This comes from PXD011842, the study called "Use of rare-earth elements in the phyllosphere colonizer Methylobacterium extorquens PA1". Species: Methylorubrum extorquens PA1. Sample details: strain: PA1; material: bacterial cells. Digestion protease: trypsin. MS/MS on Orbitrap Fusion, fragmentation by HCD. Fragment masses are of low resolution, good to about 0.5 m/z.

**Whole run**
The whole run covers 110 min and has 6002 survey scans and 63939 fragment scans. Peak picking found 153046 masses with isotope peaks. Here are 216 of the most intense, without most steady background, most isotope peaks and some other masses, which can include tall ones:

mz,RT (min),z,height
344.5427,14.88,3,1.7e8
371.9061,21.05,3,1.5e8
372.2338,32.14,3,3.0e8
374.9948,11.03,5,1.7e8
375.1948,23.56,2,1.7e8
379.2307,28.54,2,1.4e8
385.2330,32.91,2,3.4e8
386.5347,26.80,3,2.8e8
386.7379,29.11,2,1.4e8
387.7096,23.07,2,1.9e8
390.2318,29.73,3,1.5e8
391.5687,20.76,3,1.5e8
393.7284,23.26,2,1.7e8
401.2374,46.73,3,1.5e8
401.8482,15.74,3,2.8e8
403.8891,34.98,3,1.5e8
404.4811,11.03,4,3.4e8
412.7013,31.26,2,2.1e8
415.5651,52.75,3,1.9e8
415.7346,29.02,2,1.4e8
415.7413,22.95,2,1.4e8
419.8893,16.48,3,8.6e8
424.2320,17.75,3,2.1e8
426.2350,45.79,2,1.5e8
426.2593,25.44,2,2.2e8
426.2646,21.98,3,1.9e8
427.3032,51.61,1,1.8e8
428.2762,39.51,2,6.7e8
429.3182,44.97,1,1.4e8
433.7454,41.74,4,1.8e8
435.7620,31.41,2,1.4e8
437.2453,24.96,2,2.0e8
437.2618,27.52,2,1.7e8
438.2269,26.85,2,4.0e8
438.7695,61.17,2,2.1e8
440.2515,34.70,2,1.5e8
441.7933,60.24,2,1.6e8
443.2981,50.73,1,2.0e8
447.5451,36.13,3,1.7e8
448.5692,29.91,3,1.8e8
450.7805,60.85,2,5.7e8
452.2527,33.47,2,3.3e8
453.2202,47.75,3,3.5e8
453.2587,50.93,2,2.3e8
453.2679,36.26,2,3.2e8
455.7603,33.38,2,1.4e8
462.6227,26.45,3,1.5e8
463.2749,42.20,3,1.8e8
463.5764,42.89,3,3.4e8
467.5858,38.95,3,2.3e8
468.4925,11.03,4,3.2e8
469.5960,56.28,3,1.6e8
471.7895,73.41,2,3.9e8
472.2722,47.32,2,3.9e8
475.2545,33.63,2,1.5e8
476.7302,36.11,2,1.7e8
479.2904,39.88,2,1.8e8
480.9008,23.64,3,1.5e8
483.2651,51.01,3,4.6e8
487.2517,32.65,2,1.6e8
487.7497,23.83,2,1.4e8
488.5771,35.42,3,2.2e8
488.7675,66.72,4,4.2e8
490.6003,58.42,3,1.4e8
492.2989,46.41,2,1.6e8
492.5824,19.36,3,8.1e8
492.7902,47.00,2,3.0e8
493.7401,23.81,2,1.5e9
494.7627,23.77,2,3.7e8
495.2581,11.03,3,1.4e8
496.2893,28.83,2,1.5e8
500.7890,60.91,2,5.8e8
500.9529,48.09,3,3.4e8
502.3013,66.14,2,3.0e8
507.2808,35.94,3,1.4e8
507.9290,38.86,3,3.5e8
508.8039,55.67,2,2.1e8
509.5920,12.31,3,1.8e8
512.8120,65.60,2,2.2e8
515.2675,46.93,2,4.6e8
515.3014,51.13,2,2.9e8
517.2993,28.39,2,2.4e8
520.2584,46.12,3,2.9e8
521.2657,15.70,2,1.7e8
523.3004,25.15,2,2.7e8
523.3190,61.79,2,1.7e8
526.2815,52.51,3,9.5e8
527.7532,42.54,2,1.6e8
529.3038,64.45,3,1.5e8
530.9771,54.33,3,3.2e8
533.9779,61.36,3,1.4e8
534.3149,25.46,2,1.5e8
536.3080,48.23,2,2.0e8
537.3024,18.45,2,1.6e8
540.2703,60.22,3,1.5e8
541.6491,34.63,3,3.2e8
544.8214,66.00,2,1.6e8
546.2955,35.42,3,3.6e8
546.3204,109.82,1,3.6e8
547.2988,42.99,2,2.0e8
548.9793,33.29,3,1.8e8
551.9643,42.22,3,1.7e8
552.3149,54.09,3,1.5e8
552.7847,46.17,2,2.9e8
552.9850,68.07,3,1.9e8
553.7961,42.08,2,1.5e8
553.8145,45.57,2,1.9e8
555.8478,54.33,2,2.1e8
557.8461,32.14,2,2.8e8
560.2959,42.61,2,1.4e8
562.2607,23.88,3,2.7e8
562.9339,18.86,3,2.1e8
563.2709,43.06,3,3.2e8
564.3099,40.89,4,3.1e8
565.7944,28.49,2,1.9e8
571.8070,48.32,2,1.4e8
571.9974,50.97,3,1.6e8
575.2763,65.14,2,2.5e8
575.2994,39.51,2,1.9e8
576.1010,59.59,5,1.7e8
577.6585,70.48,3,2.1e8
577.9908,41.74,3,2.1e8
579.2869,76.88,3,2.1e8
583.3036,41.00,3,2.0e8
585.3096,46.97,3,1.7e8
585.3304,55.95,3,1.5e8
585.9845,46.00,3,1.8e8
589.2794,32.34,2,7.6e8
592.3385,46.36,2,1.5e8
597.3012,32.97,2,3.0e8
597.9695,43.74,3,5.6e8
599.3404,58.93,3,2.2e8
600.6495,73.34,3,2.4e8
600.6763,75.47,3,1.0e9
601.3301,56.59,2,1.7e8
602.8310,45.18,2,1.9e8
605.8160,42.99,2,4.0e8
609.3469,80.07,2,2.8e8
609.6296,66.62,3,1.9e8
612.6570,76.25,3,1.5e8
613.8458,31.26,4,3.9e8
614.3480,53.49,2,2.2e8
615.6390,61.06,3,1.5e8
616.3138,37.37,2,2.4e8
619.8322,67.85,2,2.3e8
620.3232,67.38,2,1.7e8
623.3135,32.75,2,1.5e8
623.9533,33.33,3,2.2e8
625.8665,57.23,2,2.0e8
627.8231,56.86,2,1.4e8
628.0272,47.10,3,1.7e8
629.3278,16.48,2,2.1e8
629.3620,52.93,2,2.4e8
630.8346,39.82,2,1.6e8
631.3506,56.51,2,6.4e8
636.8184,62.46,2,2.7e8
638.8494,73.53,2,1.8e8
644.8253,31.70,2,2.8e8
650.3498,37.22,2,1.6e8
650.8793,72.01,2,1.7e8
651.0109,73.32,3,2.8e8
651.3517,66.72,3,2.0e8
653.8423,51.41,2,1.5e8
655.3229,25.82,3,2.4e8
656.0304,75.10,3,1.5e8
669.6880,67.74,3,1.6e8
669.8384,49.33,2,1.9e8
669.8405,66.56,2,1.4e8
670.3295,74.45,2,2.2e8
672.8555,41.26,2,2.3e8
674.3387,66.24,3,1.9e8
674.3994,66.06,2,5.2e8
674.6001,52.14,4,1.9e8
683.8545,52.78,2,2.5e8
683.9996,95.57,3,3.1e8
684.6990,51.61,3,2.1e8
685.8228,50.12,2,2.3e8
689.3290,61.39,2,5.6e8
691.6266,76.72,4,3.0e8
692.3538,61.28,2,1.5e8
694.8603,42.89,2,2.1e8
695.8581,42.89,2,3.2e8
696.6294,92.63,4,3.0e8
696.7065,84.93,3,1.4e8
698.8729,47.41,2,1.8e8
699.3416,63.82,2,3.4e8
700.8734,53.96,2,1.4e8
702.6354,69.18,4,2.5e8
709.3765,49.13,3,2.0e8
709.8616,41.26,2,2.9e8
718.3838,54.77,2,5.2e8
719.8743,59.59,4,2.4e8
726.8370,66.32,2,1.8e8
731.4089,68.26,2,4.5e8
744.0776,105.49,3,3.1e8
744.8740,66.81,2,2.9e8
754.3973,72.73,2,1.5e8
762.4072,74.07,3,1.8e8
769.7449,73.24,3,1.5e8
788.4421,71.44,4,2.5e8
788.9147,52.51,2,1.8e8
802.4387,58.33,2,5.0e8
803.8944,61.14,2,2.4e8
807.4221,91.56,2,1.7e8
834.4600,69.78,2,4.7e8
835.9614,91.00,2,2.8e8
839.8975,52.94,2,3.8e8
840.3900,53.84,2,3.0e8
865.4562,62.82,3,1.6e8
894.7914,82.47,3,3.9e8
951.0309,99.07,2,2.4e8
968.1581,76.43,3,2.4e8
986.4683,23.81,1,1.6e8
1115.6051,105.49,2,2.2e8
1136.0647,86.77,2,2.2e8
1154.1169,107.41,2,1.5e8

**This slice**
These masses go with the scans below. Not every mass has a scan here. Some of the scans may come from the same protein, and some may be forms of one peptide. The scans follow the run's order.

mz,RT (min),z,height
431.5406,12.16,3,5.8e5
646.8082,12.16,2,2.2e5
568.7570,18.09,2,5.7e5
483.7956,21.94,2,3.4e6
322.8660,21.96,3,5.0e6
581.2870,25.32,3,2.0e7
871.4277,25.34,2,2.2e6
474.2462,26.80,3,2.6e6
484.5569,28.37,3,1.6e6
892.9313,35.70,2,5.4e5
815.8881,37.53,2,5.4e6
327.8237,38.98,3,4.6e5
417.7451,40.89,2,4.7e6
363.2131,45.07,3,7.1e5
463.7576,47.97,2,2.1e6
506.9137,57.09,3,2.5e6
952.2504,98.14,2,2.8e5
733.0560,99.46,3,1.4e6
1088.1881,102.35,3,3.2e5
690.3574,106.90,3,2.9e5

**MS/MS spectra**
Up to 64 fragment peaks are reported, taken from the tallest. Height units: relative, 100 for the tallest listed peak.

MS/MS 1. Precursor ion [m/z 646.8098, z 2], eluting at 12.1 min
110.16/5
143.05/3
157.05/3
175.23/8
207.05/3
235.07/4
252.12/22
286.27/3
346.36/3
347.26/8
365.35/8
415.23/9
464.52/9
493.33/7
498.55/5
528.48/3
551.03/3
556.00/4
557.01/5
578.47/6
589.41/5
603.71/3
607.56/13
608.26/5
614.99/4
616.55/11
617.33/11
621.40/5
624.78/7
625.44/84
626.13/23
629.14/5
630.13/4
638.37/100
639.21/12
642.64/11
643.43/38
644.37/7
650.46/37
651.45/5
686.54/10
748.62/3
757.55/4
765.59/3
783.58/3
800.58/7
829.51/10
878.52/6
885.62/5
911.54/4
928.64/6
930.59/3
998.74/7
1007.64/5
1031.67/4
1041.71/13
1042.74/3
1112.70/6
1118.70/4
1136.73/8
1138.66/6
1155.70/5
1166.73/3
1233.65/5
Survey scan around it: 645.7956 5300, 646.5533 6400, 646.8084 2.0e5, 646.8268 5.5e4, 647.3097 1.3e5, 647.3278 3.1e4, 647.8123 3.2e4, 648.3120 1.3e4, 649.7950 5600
Labelled peaks:
m/z 625.44: b5-H2O
m/z 643.43: b5
m/z 650.46: y6
m/z 829.51: b7
m/z 464.52: y4
m/z 415.23: b3
m/z 175.23: y1
m/z 1136.73: y10
m/z 644.37: b5 isotope
m/z 878.52: y8
m/z 1007.64: y9
m/z 651.45: y6 isotope
m/z 1031.67: b9
m/z 528.48: b4
m/z 930.59: b8
m/z 765.59: y7
m/z 346.36: y3-NH3
m/z 286.27: b2
Proposed peptide: REEIDGETTSR
Reliability: near certain, 99%
Close rivals: none

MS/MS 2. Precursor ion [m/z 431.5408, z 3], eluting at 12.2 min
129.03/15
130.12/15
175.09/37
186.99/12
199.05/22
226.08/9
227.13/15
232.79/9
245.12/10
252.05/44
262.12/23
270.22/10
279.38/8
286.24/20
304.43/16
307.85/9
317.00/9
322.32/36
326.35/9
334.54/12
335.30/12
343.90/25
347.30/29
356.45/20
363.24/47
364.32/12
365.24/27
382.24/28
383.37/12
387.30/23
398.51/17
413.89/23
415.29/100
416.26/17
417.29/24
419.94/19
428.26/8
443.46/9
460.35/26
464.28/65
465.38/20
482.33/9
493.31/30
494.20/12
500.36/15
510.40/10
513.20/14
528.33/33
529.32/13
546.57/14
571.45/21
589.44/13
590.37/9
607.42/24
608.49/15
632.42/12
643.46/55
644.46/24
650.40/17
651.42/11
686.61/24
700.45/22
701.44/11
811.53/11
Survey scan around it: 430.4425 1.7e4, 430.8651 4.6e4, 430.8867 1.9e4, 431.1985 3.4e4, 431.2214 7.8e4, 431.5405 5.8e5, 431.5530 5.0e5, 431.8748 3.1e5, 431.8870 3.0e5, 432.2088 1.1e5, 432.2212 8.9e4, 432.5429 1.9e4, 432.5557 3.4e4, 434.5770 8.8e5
Same neutral mass as scan 1, at another charge and at about the same time. Shared peaks include scan 1's b2, b4, b5, y1, y4 and y6.
Labelled peaks:
m/z 415.29: b3 or b7++
m/z 464.28: y4
m/z 643.46: b5
m/z 363.24: y3
m/z 175.09: y1
m/z 322.32: b5++
m/z 528.33: b4
m/z 644.46: b5 isotope
m/z 262.12: y2
m/z 387.30: a3
m/z 700.45: b6
m/z 465.38: y4 isotope
m/z 286.24: b2
m/z 650.40: y6
m/z 529.32: b4 isotope
m/z 364.32: y3 isotope
m/z 701.44: b6 isotope
Proposed peptide: REEIDGETTSR
Reliability: near certain, 99%
Close rivals: none

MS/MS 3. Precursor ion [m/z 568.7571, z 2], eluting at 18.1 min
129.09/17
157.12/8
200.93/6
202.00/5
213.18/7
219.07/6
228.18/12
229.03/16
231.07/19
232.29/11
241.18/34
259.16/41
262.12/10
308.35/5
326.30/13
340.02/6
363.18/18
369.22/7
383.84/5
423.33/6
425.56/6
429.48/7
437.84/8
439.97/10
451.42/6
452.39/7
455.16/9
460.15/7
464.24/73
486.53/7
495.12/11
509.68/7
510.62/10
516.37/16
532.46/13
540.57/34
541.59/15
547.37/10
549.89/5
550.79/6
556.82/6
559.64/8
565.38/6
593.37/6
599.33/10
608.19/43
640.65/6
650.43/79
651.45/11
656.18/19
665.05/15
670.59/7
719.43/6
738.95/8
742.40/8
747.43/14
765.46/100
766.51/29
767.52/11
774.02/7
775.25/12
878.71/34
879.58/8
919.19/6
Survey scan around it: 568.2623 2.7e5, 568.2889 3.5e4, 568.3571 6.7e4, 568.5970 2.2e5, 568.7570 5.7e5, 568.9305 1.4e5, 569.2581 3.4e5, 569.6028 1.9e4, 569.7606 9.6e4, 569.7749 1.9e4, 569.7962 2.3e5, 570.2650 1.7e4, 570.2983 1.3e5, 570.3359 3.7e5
Relative to scan 2, this peptide measures about 156.10 Da lighter. Recurring here: that scan's y2, y3, y4 and y6.
Labelled peaks:
m/z 765.46: y7
m/z 650.43: y6
m/z 464.24: y4
m/z 259.16: b2
m/z 241.18: b2-H2O
m/z 878.71: y8
m/z 766.51: y7 isotope
m/z 231.07: a2
m/z 363.18: y3
m/z 747.43: y7-H2O
m/z 651.45: y6 isotope
m/z 439.97: y8++
m/z 262.12: y2
m/z 879.58: y8 isotope
m/z 157.12: y1-H2O
m/z 593.37: y5
Proposed peptide: EEIDGETTSR
Reliability: near certain, 99%
Close rivals: none

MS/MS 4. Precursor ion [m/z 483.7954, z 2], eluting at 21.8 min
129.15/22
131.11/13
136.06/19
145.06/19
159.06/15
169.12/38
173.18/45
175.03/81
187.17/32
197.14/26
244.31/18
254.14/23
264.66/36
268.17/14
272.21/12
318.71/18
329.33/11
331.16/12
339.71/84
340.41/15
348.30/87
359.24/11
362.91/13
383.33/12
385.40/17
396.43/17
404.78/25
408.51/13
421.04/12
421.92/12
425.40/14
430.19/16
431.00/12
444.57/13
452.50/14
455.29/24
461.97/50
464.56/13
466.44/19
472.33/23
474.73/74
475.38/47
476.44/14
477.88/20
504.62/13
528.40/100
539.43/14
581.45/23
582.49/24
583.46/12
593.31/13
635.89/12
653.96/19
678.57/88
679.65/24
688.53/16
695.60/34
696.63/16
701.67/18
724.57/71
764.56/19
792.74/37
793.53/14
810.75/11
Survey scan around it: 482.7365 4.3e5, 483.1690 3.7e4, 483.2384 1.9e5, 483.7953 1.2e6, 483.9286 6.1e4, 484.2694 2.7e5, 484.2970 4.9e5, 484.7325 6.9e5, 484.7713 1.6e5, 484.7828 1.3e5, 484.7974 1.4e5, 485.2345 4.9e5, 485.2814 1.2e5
Labelled peaks:
m/z 348.30: y6++
m/z 175.03: y1
m/z 474.73: precursor-H2O++
m/z 792.74: b8
m/z 695.60: y6
m/z 582.49: b6
m/z 244.31: a3
m/z 385.40: y3
m/z 696.63: y6 isotope
m/z 159.06: b2
m/z 131.11: a2
m/z 272.21: b3
m/z 583.46: b6 isotope
Proposed peptide: GTLPGRPLR
Reliability: very likely, 95%
Close rivals: none

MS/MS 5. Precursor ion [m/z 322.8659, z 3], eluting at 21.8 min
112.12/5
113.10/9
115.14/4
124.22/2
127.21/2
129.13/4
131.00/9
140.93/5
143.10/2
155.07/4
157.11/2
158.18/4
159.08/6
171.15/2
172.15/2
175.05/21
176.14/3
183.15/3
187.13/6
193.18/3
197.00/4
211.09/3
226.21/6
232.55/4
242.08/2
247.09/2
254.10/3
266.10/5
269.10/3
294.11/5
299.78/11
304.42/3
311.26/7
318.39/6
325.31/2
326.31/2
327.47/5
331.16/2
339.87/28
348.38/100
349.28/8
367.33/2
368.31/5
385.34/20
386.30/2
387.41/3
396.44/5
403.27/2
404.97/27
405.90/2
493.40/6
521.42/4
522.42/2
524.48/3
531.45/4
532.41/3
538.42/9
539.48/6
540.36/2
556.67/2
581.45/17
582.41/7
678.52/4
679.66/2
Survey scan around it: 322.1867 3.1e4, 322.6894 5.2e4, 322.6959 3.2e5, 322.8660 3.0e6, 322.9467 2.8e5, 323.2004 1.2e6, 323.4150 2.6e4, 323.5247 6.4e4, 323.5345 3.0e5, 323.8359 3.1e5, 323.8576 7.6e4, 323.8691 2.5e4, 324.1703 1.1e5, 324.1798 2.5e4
Same neutral mass as scan 4, at another charge and at about the same time. Recurring here: scan 4's b2, y1, y3 and y6++.
Labelled peaks:
m/z 348.38: y6++
m/z 404.97: y7++
m/z 175.05: y1
m/z 385.34: y3
m/z 581.45: y5-NH3
m/z 299.78: y5++
m/z 131.00: a2
m/z 159.08: b2
m/z 386.30: y3 isotope
Proposed peptide: GTLPGRPLR
Reliability: near certain, 99%
Close rivals: none

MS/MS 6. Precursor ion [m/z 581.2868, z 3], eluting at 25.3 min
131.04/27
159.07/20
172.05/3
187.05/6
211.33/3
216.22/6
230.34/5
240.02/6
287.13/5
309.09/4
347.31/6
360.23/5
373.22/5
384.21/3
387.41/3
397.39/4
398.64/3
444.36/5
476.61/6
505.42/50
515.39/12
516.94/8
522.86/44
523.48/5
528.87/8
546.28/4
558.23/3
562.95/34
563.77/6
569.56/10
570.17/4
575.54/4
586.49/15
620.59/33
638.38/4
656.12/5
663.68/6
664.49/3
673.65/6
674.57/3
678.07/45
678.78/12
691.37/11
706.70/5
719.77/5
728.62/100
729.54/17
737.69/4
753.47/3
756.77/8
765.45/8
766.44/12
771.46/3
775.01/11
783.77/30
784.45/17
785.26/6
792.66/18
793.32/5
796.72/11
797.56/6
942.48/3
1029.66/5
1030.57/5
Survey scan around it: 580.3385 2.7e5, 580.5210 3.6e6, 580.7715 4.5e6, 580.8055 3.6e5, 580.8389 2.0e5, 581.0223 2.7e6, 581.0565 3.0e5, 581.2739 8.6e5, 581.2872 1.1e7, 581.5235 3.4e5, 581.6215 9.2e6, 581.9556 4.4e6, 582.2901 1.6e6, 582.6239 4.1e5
Labelled peaks:
m/z 728.62: y14++
m/z 505.42: y10++
m/z 678.07: y13++
m/z 562.95: y11++
m/z 620.59: y12++
m/z 131.04: a2
m/z 159.07: b2
m/z 792.66: y15++
m/z 784.45: b16++
m/z 586.49: y6
m/z 515.39: y5
m/z 796.72: y8
m/z 528.87: y15+++
m/z 797.56: y8 isotope
m/z 444.36: y4
m/z 287.13: b3
m/z 373.22: y3
Proposed peptide: SAQTDDDGRPLAAAPTR
Reliability: near certain, 99%
Close rivals: none

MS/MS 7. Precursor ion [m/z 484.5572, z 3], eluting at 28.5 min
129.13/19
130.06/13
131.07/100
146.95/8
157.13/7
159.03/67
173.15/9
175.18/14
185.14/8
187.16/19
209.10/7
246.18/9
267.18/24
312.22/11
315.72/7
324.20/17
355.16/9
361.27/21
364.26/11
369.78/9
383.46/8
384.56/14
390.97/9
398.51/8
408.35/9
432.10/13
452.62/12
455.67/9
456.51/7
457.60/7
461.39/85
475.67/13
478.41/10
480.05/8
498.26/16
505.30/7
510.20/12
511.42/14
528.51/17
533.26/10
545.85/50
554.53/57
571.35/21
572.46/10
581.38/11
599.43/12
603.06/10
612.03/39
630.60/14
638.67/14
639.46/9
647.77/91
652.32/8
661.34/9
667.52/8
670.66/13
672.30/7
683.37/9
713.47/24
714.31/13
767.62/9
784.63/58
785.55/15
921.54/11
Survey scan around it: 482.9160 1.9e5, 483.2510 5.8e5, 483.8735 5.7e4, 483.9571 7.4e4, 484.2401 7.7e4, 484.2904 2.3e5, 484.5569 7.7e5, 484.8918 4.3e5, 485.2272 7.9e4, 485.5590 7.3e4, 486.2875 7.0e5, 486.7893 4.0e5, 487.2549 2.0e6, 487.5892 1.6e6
Labelled peaks:
m/z 131.07: a2
m/z 647.77: y10++
m/z 461.39: y7++
m/z 784.63: y6
m/z 554.53: y8++
m/z 612.03: y9++
m/z 713.47: y5
m/z 361.27: y2
m/z 498.26: y3
m/z 785.55: y6 isotope
m/z 175.18: y1
m/z 432.10: y10+++
m/z 714.31: y5 isotope
m/z 599.43: y4
m/z 921.54: y7
m/z 581.38: y4-H2O
m/z 157.13: y1-H2O
Proposed peptide: SAADWHANTHWR
Reliability: near certain, 99%
Close rivals: none

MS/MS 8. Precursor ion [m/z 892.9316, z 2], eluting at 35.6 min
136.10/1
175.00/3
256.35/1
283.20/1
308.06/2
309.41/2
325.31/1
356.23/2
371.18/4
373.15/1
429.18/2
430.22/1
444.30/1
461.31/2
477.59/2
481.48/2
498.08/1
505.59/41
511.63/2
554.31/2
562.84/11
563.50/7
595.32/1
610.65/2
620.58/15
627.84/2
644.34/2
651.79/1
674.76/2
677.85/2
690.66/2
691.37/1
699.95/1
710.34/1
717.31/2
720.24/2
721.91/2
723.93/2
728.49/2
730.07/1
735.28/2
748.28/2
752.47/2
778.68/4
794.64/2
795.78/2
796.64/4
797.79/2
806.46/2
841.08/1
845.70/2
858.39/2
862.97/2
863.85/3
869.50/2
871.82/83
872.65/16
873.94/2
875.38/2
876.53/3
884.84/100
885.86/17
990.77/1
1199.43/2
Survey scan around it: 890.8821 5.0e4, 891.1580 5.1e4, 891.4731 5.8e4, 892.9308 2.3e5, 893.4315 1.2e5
Compared with scan 6, the neutral mass is about 43.01 Da heavier. The peaks in common include scan 6's y8, y10++, y11++ and y12++.
Labelled peaks:
m/z 884.84: precursor-NH3++
m/z 505.59: y10++
m/z 620.58: y12++
m/z 562.84: y11++
m/z 796.64: y8
m/z 175.00: y1
m/z 644.34: b6-NH3
m/z 797.79: y8 isotope
Proposed peptide: (carb)-SAQTDDDGRPLAAAPTR
Reliability: likely, 75%
Close rivals: none

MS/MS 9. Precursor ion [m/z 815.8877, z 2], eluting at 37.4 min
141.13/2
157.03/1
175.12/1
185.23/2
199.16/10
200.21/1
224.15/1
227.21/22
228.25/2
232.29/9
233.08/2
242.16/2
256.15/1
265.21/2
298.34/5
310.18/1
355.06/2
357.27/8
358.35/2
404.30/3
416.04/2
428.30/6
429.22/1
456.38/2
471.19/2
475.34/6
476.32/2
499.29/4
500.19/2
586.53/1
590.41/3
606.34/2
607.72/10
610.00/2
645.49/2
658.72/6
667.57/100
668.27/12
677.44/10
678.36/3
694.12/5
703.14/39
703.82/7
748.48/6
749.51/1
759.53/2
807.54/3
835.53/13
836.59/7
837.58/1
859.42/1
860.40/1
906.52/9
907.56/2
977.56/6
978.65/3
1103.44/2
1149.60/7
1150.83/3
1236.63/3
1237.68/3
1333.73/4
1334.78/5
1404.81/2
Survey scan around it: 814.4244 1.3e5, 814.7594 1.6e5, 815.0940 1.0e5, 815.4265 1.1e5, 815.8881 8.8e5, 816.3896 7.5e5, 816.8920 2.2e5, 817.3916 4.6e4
Labelled peaks:
m/z 667.57: y15++
m/z 703.14: y16++
m/z 227.21: b2
m/z 835.53: y9
m/z 199.16: a2
m/z 677.44: y7
m/z 232.29: y2
m/z 906.52: y10
m/z 1149.60: y13
m/z 836.59: y9 isotope
m/z 475.34: y5
m/z 748.48: y8
m/z 977.56: y11
m/z 298.34: b3
m/z 694.12: y16-H2O++
m/z 1333.73: y15
m/z 590.41: y6
m/z 1236.63: y14
m/z 978.65: y11 isotope
m/z 678.36: y7 isotope
m/z 404.30: y4
m/z 907.56: y10 isotope
m/z 476.32: y5 isotope
m/z 749.51: y8 isotope
Proposed peptide: LLAPSGDAASASDAGDGR
Reliability: near certain, 99%
Close rivals: none

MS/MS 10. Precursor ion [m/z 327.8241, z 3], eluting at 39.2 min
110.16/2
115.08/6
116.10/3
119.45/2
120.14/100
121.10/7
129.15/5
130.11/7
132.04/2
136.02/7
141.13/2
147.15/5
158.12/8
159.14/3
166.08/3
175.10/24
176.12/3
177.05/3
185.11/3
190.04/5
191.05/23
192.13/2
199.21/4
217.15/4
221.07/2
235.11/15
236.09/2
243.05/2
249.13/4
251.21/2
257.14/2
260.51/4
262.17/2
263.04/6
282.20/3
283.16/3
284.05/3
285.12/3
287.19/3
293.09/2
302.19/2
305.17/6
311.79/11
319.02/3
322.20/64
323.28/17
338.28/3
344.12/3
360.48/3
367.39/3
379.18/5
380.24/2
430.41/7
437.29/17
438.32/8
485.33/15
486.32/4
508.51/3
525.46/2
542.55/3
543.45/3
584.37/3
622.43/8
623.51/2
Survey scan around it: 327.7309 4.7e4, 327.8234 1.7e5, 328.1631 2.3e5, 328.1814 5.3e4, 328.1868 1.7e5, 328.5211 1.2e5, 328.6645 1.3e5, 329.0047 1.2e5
Labelled peaks:
m/z 120.14: F immonium
m/z 322.20: precursor-H2O+++
m/z 175.10: y1
m/z 235.11: a2
m/z 485.33: y3
m/z 311.79: y4++
m/z 622.43: y4
m/z 136.02: Y immonium
m/z 263.04: b2
m/z 486.32: y3 isotope
m/z 338.28: y2
m/z 623.51: y4 isotope
m/z 110.16: H immonium
Proposed peptide: FDPHFYR
Reliability: near certain, 98%
Close rivals: none

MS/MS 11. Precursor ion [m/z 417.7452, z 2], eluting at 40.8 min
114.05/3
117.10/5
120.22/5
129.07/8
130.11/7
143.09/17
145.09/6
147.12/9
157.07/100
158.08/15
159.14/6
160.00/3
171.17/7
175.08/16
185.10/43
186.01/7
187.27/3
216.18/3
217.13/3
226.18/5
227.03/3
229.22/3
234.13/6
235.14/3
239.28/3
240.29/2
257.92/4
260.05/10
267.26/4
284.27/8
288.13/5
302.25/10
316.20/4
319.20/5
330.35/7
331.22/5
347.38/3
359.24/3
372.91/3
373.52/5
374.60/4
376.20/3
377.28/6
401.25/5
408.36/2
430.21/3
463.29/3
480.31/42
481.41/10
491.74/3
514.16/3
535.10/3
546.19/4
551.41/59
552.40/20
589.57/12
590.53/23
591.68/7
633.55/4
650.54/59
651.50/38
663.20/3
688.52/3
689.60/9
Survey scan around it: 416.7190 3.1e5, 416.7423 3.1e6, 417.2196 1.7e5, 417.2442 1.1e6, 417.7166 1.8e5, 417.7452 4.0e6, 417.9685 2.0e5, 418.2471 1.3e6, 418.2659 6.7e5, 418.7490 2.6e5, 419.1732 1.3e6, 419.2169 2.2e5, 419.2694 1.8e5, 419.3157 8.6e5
Labelled peaks:
m/z 157.07: a2 or y1-H2O
m/z 551.41: y5
m/z 650.54: y6
m/z 185.10: b2
m/z 480.31: y4
m/z 552.40: y5 isotope
m/z 175.08: y1
m/z 589.57: b6
m/z 481.41: y4 isotope
m/z 284.27: b3
m/z 120.22: F immonium
m/z 463.29: y4-NH3
m/z 229.22: y2-NH3
Proposed peptide: AIVASFAR
Reliability: likely, 70%
Close rivals: none

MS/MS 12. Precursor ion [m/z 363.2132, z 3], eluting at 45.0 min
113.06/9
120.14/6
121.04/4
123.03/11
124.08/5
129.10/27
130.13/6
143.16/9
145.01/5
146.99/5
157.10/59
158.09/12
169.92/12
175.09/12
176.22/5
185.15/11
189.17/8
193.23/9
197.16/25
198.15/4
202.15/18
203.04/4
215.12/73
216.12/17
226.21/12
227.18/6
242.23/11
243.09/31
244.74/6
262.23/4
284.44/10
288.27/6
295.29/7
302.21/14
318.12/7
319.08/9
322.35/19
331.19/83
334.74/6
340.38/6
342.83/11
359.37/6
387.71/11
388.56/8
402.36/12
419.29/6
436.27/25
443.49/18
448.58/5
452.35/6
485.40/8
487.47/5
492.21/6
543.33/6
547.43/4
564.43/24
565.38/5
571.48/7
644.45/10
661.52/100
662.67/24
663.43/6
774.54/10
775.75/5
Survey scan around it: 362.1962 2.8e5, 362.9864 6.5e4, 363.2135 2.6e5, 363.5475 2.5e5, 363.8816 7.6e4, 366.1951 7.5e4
Labelled peaks:
m/z 661.52: y5
m/z 331.19: y5++
m/z 157.10: a2 or y1-H2O
m/z 436.27: y3
m/z 564.43: y4
m/z 662.67: y5 isotope
m/z 322.35: y2
m/z 443.49: y7-H2O++
m/z 302.21: y7+++
m/z 175.09: y1
m/z 387.71: y6++
m/z 185.15: b2
m/z 774.54: y6
m/z 419.29: y3-NH3
m/z 120.14: F immonium
m/z 452.35: y7++
m/z 565.38: y4 isotope
Proposed peptide: ALELPKNFR
Reliability: near certain, 99%
Close rivals: none

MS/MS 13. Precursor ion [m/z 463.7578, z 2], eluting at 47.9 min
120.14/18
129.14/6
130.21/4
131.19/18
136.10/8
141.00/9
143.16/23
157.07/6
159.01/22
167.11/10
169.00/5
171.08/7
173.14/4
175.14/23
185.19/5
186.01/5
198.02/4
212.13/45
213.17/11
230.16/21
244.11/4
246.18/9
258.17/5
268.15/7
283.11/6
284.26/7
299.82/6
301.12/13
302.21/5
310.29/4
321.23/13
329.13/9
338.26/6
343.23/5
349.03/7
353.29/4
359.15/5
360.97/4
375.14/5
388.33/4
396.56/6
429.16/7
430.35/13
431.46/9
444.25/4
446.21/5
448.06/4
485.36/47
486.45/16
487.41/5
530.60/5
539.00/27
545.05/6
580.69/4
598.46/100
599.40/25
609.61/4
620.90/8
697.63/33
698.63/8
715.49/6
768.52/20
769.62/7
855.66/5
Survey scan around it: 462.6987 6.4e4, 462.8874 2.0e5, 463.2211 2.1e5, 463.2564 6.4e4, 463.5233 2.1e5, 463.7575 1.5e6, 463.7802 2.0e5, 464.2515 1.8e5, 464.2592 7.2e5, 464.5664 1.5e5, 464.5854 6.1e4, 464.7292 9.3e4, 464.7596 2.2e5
Labelled peaks:
m/z 598.46: y4
m/z 485.36: y3
m/z 212.13: b3-H2O
m/z 697.63: y5
m/z 599.40: y4 isotope
m/z 175.14: y1
m/z 159.01: b2
m/z 230.16: b3
m/z 768.52: y6
m/z 131.19: a2
m/z 120.14: F immonium
m/z 486.45: y3 isotope
m/z 321.23: y2-NH3
m/z 141.00: b2-H2O
m/z 329.13: b4
m/z 698.63: y5 isotope
m/z 136.10: Y immonium
m/z 769.62: y6 isotope
m/z 338.26: y2
m/z 157.07: y1-H2O
m/z 855.66: y7
Proposed peptide: ASAVIFYR
Reliability: near certain, 99%
Close rivals: none

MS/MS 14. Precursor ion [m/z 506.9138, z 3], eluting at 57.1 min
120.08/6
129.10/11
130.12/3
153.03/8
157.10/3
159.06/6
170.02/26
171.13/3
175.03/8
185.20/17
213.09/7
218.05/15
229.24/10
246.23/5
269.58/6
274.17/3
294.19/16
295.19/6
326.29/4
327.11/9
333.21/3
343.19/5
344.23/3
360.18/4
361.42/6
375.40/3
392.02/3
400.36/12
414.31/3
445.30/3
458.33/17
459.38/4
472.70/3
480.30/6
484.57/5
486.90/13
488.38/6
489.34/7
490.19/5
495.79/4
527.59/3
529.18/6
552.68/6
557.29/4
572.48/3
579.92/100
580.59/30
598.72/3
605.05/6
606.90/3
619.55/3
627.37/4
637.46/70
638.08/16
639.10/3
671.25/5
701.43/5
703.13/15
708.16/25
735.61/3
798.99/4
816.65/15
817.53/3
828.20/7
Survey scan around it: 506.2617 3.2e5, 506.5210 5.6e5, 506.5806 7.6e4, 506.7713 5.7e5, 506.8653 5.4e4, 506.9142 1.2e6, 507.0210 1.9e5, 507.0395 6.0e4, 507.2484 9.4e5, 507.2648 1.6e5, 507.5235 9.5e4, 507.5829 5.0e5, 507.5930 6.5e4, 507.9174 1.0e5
Labelled peaks:
m/z 579.92: y9++ or b9++
m/z 637.46: y10++
m/z 458.33: y4
m/z 703.13: y11++ or b5
m/z 816.65: y7
m/z 218.05: a2
m/z 486.90: y8++
m/z 175.03: y1
m/z 120.08: F immonium
m/z 529.18: b4-H2O
m/z 159.06: W immonium
m/z 360.18: y6++
m/z 459.38: y4 isotope
m/z 274.17: y2
m/z 817.53: y7 isotope
m/z 333.21: a3
Proposed peptide: NMDWRPFNPSVR
Reliability: near certain, 99%
Close rivals: none

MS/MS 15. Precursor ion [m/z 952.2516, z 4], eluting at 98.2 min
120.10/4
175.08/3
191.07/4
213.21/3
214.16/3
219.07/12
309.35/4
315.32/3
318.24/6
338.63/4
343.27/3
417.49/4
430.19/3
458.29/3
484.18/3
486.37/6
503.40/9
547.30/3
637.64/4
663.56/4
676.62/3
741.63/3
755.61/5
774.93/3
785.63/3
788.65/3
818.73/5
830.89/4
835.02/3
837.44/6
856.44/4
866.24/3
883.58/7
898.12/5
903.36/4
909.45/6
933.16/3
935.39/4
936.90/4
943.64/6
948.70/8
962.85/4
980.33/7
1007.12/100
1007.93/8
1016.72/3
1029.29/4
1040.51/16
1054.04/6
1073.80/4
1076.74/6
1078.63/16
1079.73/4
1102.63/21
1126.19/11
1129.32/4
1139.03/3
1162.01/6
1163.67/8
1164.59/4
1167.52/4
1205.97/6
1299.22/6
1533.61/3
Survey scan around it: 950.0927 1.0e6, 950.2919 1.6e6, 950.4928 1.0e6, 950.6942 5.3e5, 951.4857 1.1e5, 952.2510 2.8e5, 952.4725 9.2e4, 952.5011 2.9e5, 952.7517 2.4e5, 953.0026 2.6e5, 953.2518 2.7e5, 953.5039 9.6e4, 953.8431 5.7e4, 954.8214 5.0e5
Labelled peaks:
m/z 1007.12: y28+++
m/z 1078.63: y30+++
m/z 219.07: b2
m/z 503.40: b5
m/z 318.24: b3
m/z 486.37: b5-NH3
m/z 120.10: F immonium
m/z 191.07: a2
m/z 175.08: y1
Proposed peptide: AFVNAADVPGAVVWSHIHAIDGLLARPDNVPEALDR
Reliability: likely, 70%
Close rivals: none

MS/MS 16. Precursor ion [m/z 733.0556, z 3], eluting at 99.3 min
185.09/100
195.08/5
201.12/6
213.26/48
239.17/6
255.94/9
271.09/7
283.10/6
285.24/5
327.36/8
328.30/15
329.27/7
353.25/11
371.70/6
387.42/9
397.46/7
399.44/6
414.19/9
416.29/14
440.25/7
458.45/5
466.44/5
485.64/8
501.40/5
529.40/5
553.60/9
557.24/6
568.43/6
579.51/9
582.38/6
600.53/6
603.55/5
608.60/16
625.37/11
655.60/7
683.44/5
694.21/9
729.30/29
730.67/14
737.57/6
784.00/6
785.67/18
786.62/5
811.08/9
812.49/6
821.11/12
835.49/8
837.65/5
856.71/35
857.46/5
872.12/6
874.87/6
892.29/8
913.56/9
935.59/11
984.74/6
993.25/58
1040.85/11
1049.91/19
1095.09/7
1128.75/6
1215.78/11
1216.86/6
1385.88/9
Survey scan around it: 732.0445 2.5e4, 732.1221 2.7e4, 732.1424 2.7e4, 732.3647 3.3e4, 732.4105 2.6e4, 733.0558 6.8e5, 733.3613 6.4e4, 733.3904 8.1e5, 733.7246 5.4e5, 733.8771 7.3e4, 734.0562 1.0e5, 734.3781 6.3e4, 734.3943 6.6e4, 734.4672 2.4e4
Labelled peaks:
m/z 185.09: a2
m/z 993.25: y19++
m/z 213.26: b2
m/z 856.71: y16++
m/z 729.30: y13++
m/z 1049.91: y20++
m/z 785.67: y14++
m/z 608.60: y10++
m/z 328.30: b3
m/z 821.11: y15++
m/z 1215.78: y10
m/z 1040.85: y20-H2O++
m/z 935.59: y18++
m/z 1385.88: y12
m/z 579.51: y4
m/z 892.29: y17++
m/z 1216.86: y10 isotope
m/z 812.49: b9
m/z 557.24: b6
m/z 1128.75: y9
m/z 466.44: y3
m/z 529.40: a6
m/z 285.24: y2-H2O
Proposed peptide: VLDSAAAIAAVSESFADIYRK
Reliability: near certain, 99%
Close rivals: none

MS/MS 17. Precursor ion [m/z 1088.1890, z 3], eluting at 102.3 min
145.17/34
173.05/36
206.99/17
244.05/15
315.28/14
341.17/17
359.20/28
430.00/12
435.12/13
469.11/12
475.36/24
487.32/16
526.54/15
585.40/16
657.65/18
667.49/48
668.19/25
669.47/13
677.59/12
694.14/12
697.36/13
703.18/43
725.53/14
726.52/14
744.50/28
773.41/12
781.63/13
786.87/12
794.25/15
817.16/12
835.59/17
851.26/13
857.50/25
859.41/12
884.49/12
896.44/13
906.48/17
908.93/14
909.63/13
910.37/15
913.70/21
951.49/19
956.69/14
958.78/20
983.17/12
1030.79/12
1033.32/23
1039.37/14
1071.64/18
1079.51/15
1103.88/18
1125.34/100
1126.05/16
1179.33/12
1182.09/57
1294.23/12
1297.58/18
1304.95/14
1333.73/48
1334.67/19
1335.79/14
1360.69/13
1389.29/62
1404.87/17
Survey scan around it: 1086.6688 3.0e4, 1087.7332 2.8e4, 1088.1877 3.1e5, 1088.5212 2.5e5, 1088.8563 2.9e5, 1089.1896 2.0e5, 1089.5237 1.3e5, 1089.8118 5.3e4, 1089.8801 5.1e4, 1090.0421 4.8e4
Against scan 9, this peptide measures about 1631.78 Da heavier. The peaks in common include that scan's y5, y7, y9, y10, y15, y15++ and y16++.
Labelled peaks:
m/z 1125.34: y23++
m/z 1333.73: y15
m/z 667.49: y15++
m/z 703.18: y16++
m/z 173.05: b2
m/z 145.17: a2
m/z 359.20: b4
m/z 475.36: y5
m/z 1033.32: y21++
m/z 951.49: y20++
m/z 1334.67: y15 isotope
m/z 835.59: y9
m/z 1404.87: y16
m/z 906.48: y10
m/z 341.17: b4-H2O
m/z 487.32: b5
m/z 956.69: b18-H2O++
m/z 884.49: b9-NH3
m/z 817.16: b15++
m/z 1179.33: b23++
m/z 677.59: y7
Proposed peptide: TAADQGEDLIALYDRLLAPSGDAASASDAGDGR
Reliability: very likely, 90%
Close rivals: none

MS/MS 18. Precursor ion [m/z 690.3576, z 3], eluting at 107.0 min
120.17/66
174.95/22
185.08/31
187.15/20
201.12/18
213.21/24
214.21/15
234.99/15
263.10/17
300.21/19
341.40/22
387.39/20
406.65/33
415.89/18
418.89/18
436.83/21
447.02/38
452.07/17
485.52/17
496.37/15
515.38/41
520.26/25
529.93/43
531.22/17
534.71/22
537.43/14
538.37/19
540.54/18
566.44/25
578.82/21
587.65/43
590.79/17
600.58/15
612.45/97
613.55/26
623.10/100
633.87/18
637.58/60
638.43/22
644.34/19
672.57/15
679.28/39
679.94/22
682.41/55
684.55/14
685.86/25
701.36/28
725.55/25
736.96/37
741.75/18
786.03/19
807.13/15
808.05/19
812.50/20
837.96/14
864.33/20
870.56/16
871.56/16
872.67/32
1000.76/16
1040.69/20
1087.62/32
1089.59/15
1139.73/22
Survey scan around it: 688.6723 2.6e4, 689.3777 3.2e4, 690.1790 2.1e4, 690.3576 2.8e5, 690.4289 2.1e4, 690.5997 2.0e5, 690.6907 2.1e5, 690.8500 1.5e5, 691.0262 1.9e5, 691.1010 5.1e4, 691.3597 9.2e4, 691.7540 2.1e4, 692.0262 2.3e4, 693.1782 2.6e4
Relative to scan 16, this peptide measures about 128.09 Da lighter. The peaks in common include that scan's b2 and b9. Moved by the same mass: scan 16's y9 to 1000.76 (y8 here), y10 to 1087.62 (y9 here).
Labelled peaks:
m/z 120.17: F immonium
m/z 637.58: y5
m/z 1087.62: y9
m/z 185.08: a2
m/z 566.44: y4
m/z 213.21: b2
m/z 638.43: y5 isotope
m/z 812.50: b9
m/z 300.21: a3
m/z 1000.76: y8
m/z 684.55: precursor-H2O+++
Proposed peptide: VLDSAAAIAAVSESFADIYR
Reliability: very likely, 90%
Close rivals: none

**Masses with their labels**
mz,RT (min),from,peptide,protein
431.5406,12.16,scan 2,REEIDGETTSR,Lipoprotein (A0A1P8QSJ1)
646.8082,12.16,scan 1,REEIDGETTSR,Lipoprotein (A0A1P8QSJ1)
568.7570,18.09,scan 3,EEIDGETTSR,Lipoprotein (A0A1P8QSJ1)
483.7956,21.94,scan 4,GTLPGRPLR,Lipoprotein (A0A1P8QSJ1)
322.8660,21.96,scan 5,GTLPGRPLR,Lipoprotein (A0A1P8QSJ1)
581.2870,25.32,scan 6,SAQTDDDGRPLAAAPTR,Lipoprotein (A0A1P8QSJ1)
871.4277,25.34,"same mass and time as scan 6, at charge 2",SAQTDDDGRPLAAAPTR,Lipoprotein (A0A1P8QSJ1)
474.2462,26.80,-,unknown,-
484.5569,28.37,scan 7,SAADWHANTHWR,Glycosyltransferase (A0AAX3WLT2)
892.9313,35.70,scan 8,(carb)-SAQTDDDGRPLAAAPTR (uncertain),"Lipoprotein (A0A1P8QSJ1), if the peptide is right"
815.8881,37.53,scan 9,LLAPSGDAASASDAGDGR,Glycosyltransferase (A0AAX3WLT2)
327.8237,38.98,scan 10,FDPHFYR,Glycosyltransferase (A0AAX3WLT2)
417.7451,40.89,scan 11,AIVASFAR (uncertain),"Glycosyltransferase (A0AAX3WLT2), if the peptide is right"
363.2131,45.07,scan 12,ALELPKNFR,Lipoprotein (A0A1P8QSJ1)
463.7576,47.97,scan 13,ASAVIFYR,Glycosyltransferase (A0AAX3WLT2)
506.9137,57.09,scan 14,NMDWRPFNPSVR,Glycosyltransferase (A0AAX3WLT2)
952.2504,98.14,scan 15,AFVNAADVPGAVVWSHIHAIDGLLARPDNVPEALDR (uncertain),"Glycosyltransferase (A0AAX3WLT2), if the peptide is right"
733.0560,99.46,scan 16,VLDSAAAIAAVSESFADIYRK,Glycosyltransferase (A0AAX3WLT2)
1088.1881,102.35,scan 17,TAADQGEDLIALYDRLLAPSGDAASASDAGDGR,Glycosyltransferase (A0AAX3WLT2)
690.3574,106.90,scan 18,VLDSAAAIAAVSESFADIYR,Glycosyltransferase (A0AAX3WLT2)

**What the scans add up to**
- Scans 1, 2, 3, 4, 5, 6 and 12: 5 peptides of Lipoprotein (KEC54_17305, A0A1P8QSJ1, Methylorubrum extorquens). These scans cover residues 43-77 and 92-102 of its 124 residues. Scan 8 may belong here too.
- Scans 7, 9, 10, 13, 14, 16, 17 and 18: 8 peptides of Glycosyltransferase (KEC54_08020, A0AAX3WLT2, Methylorubrum extorquens). These scans cover residues 213-219, 409-420, 531-538, 954-965, 1057-1077 and 1260-1292 of its 1296 residues. Scans 11 and 15 may belong here too.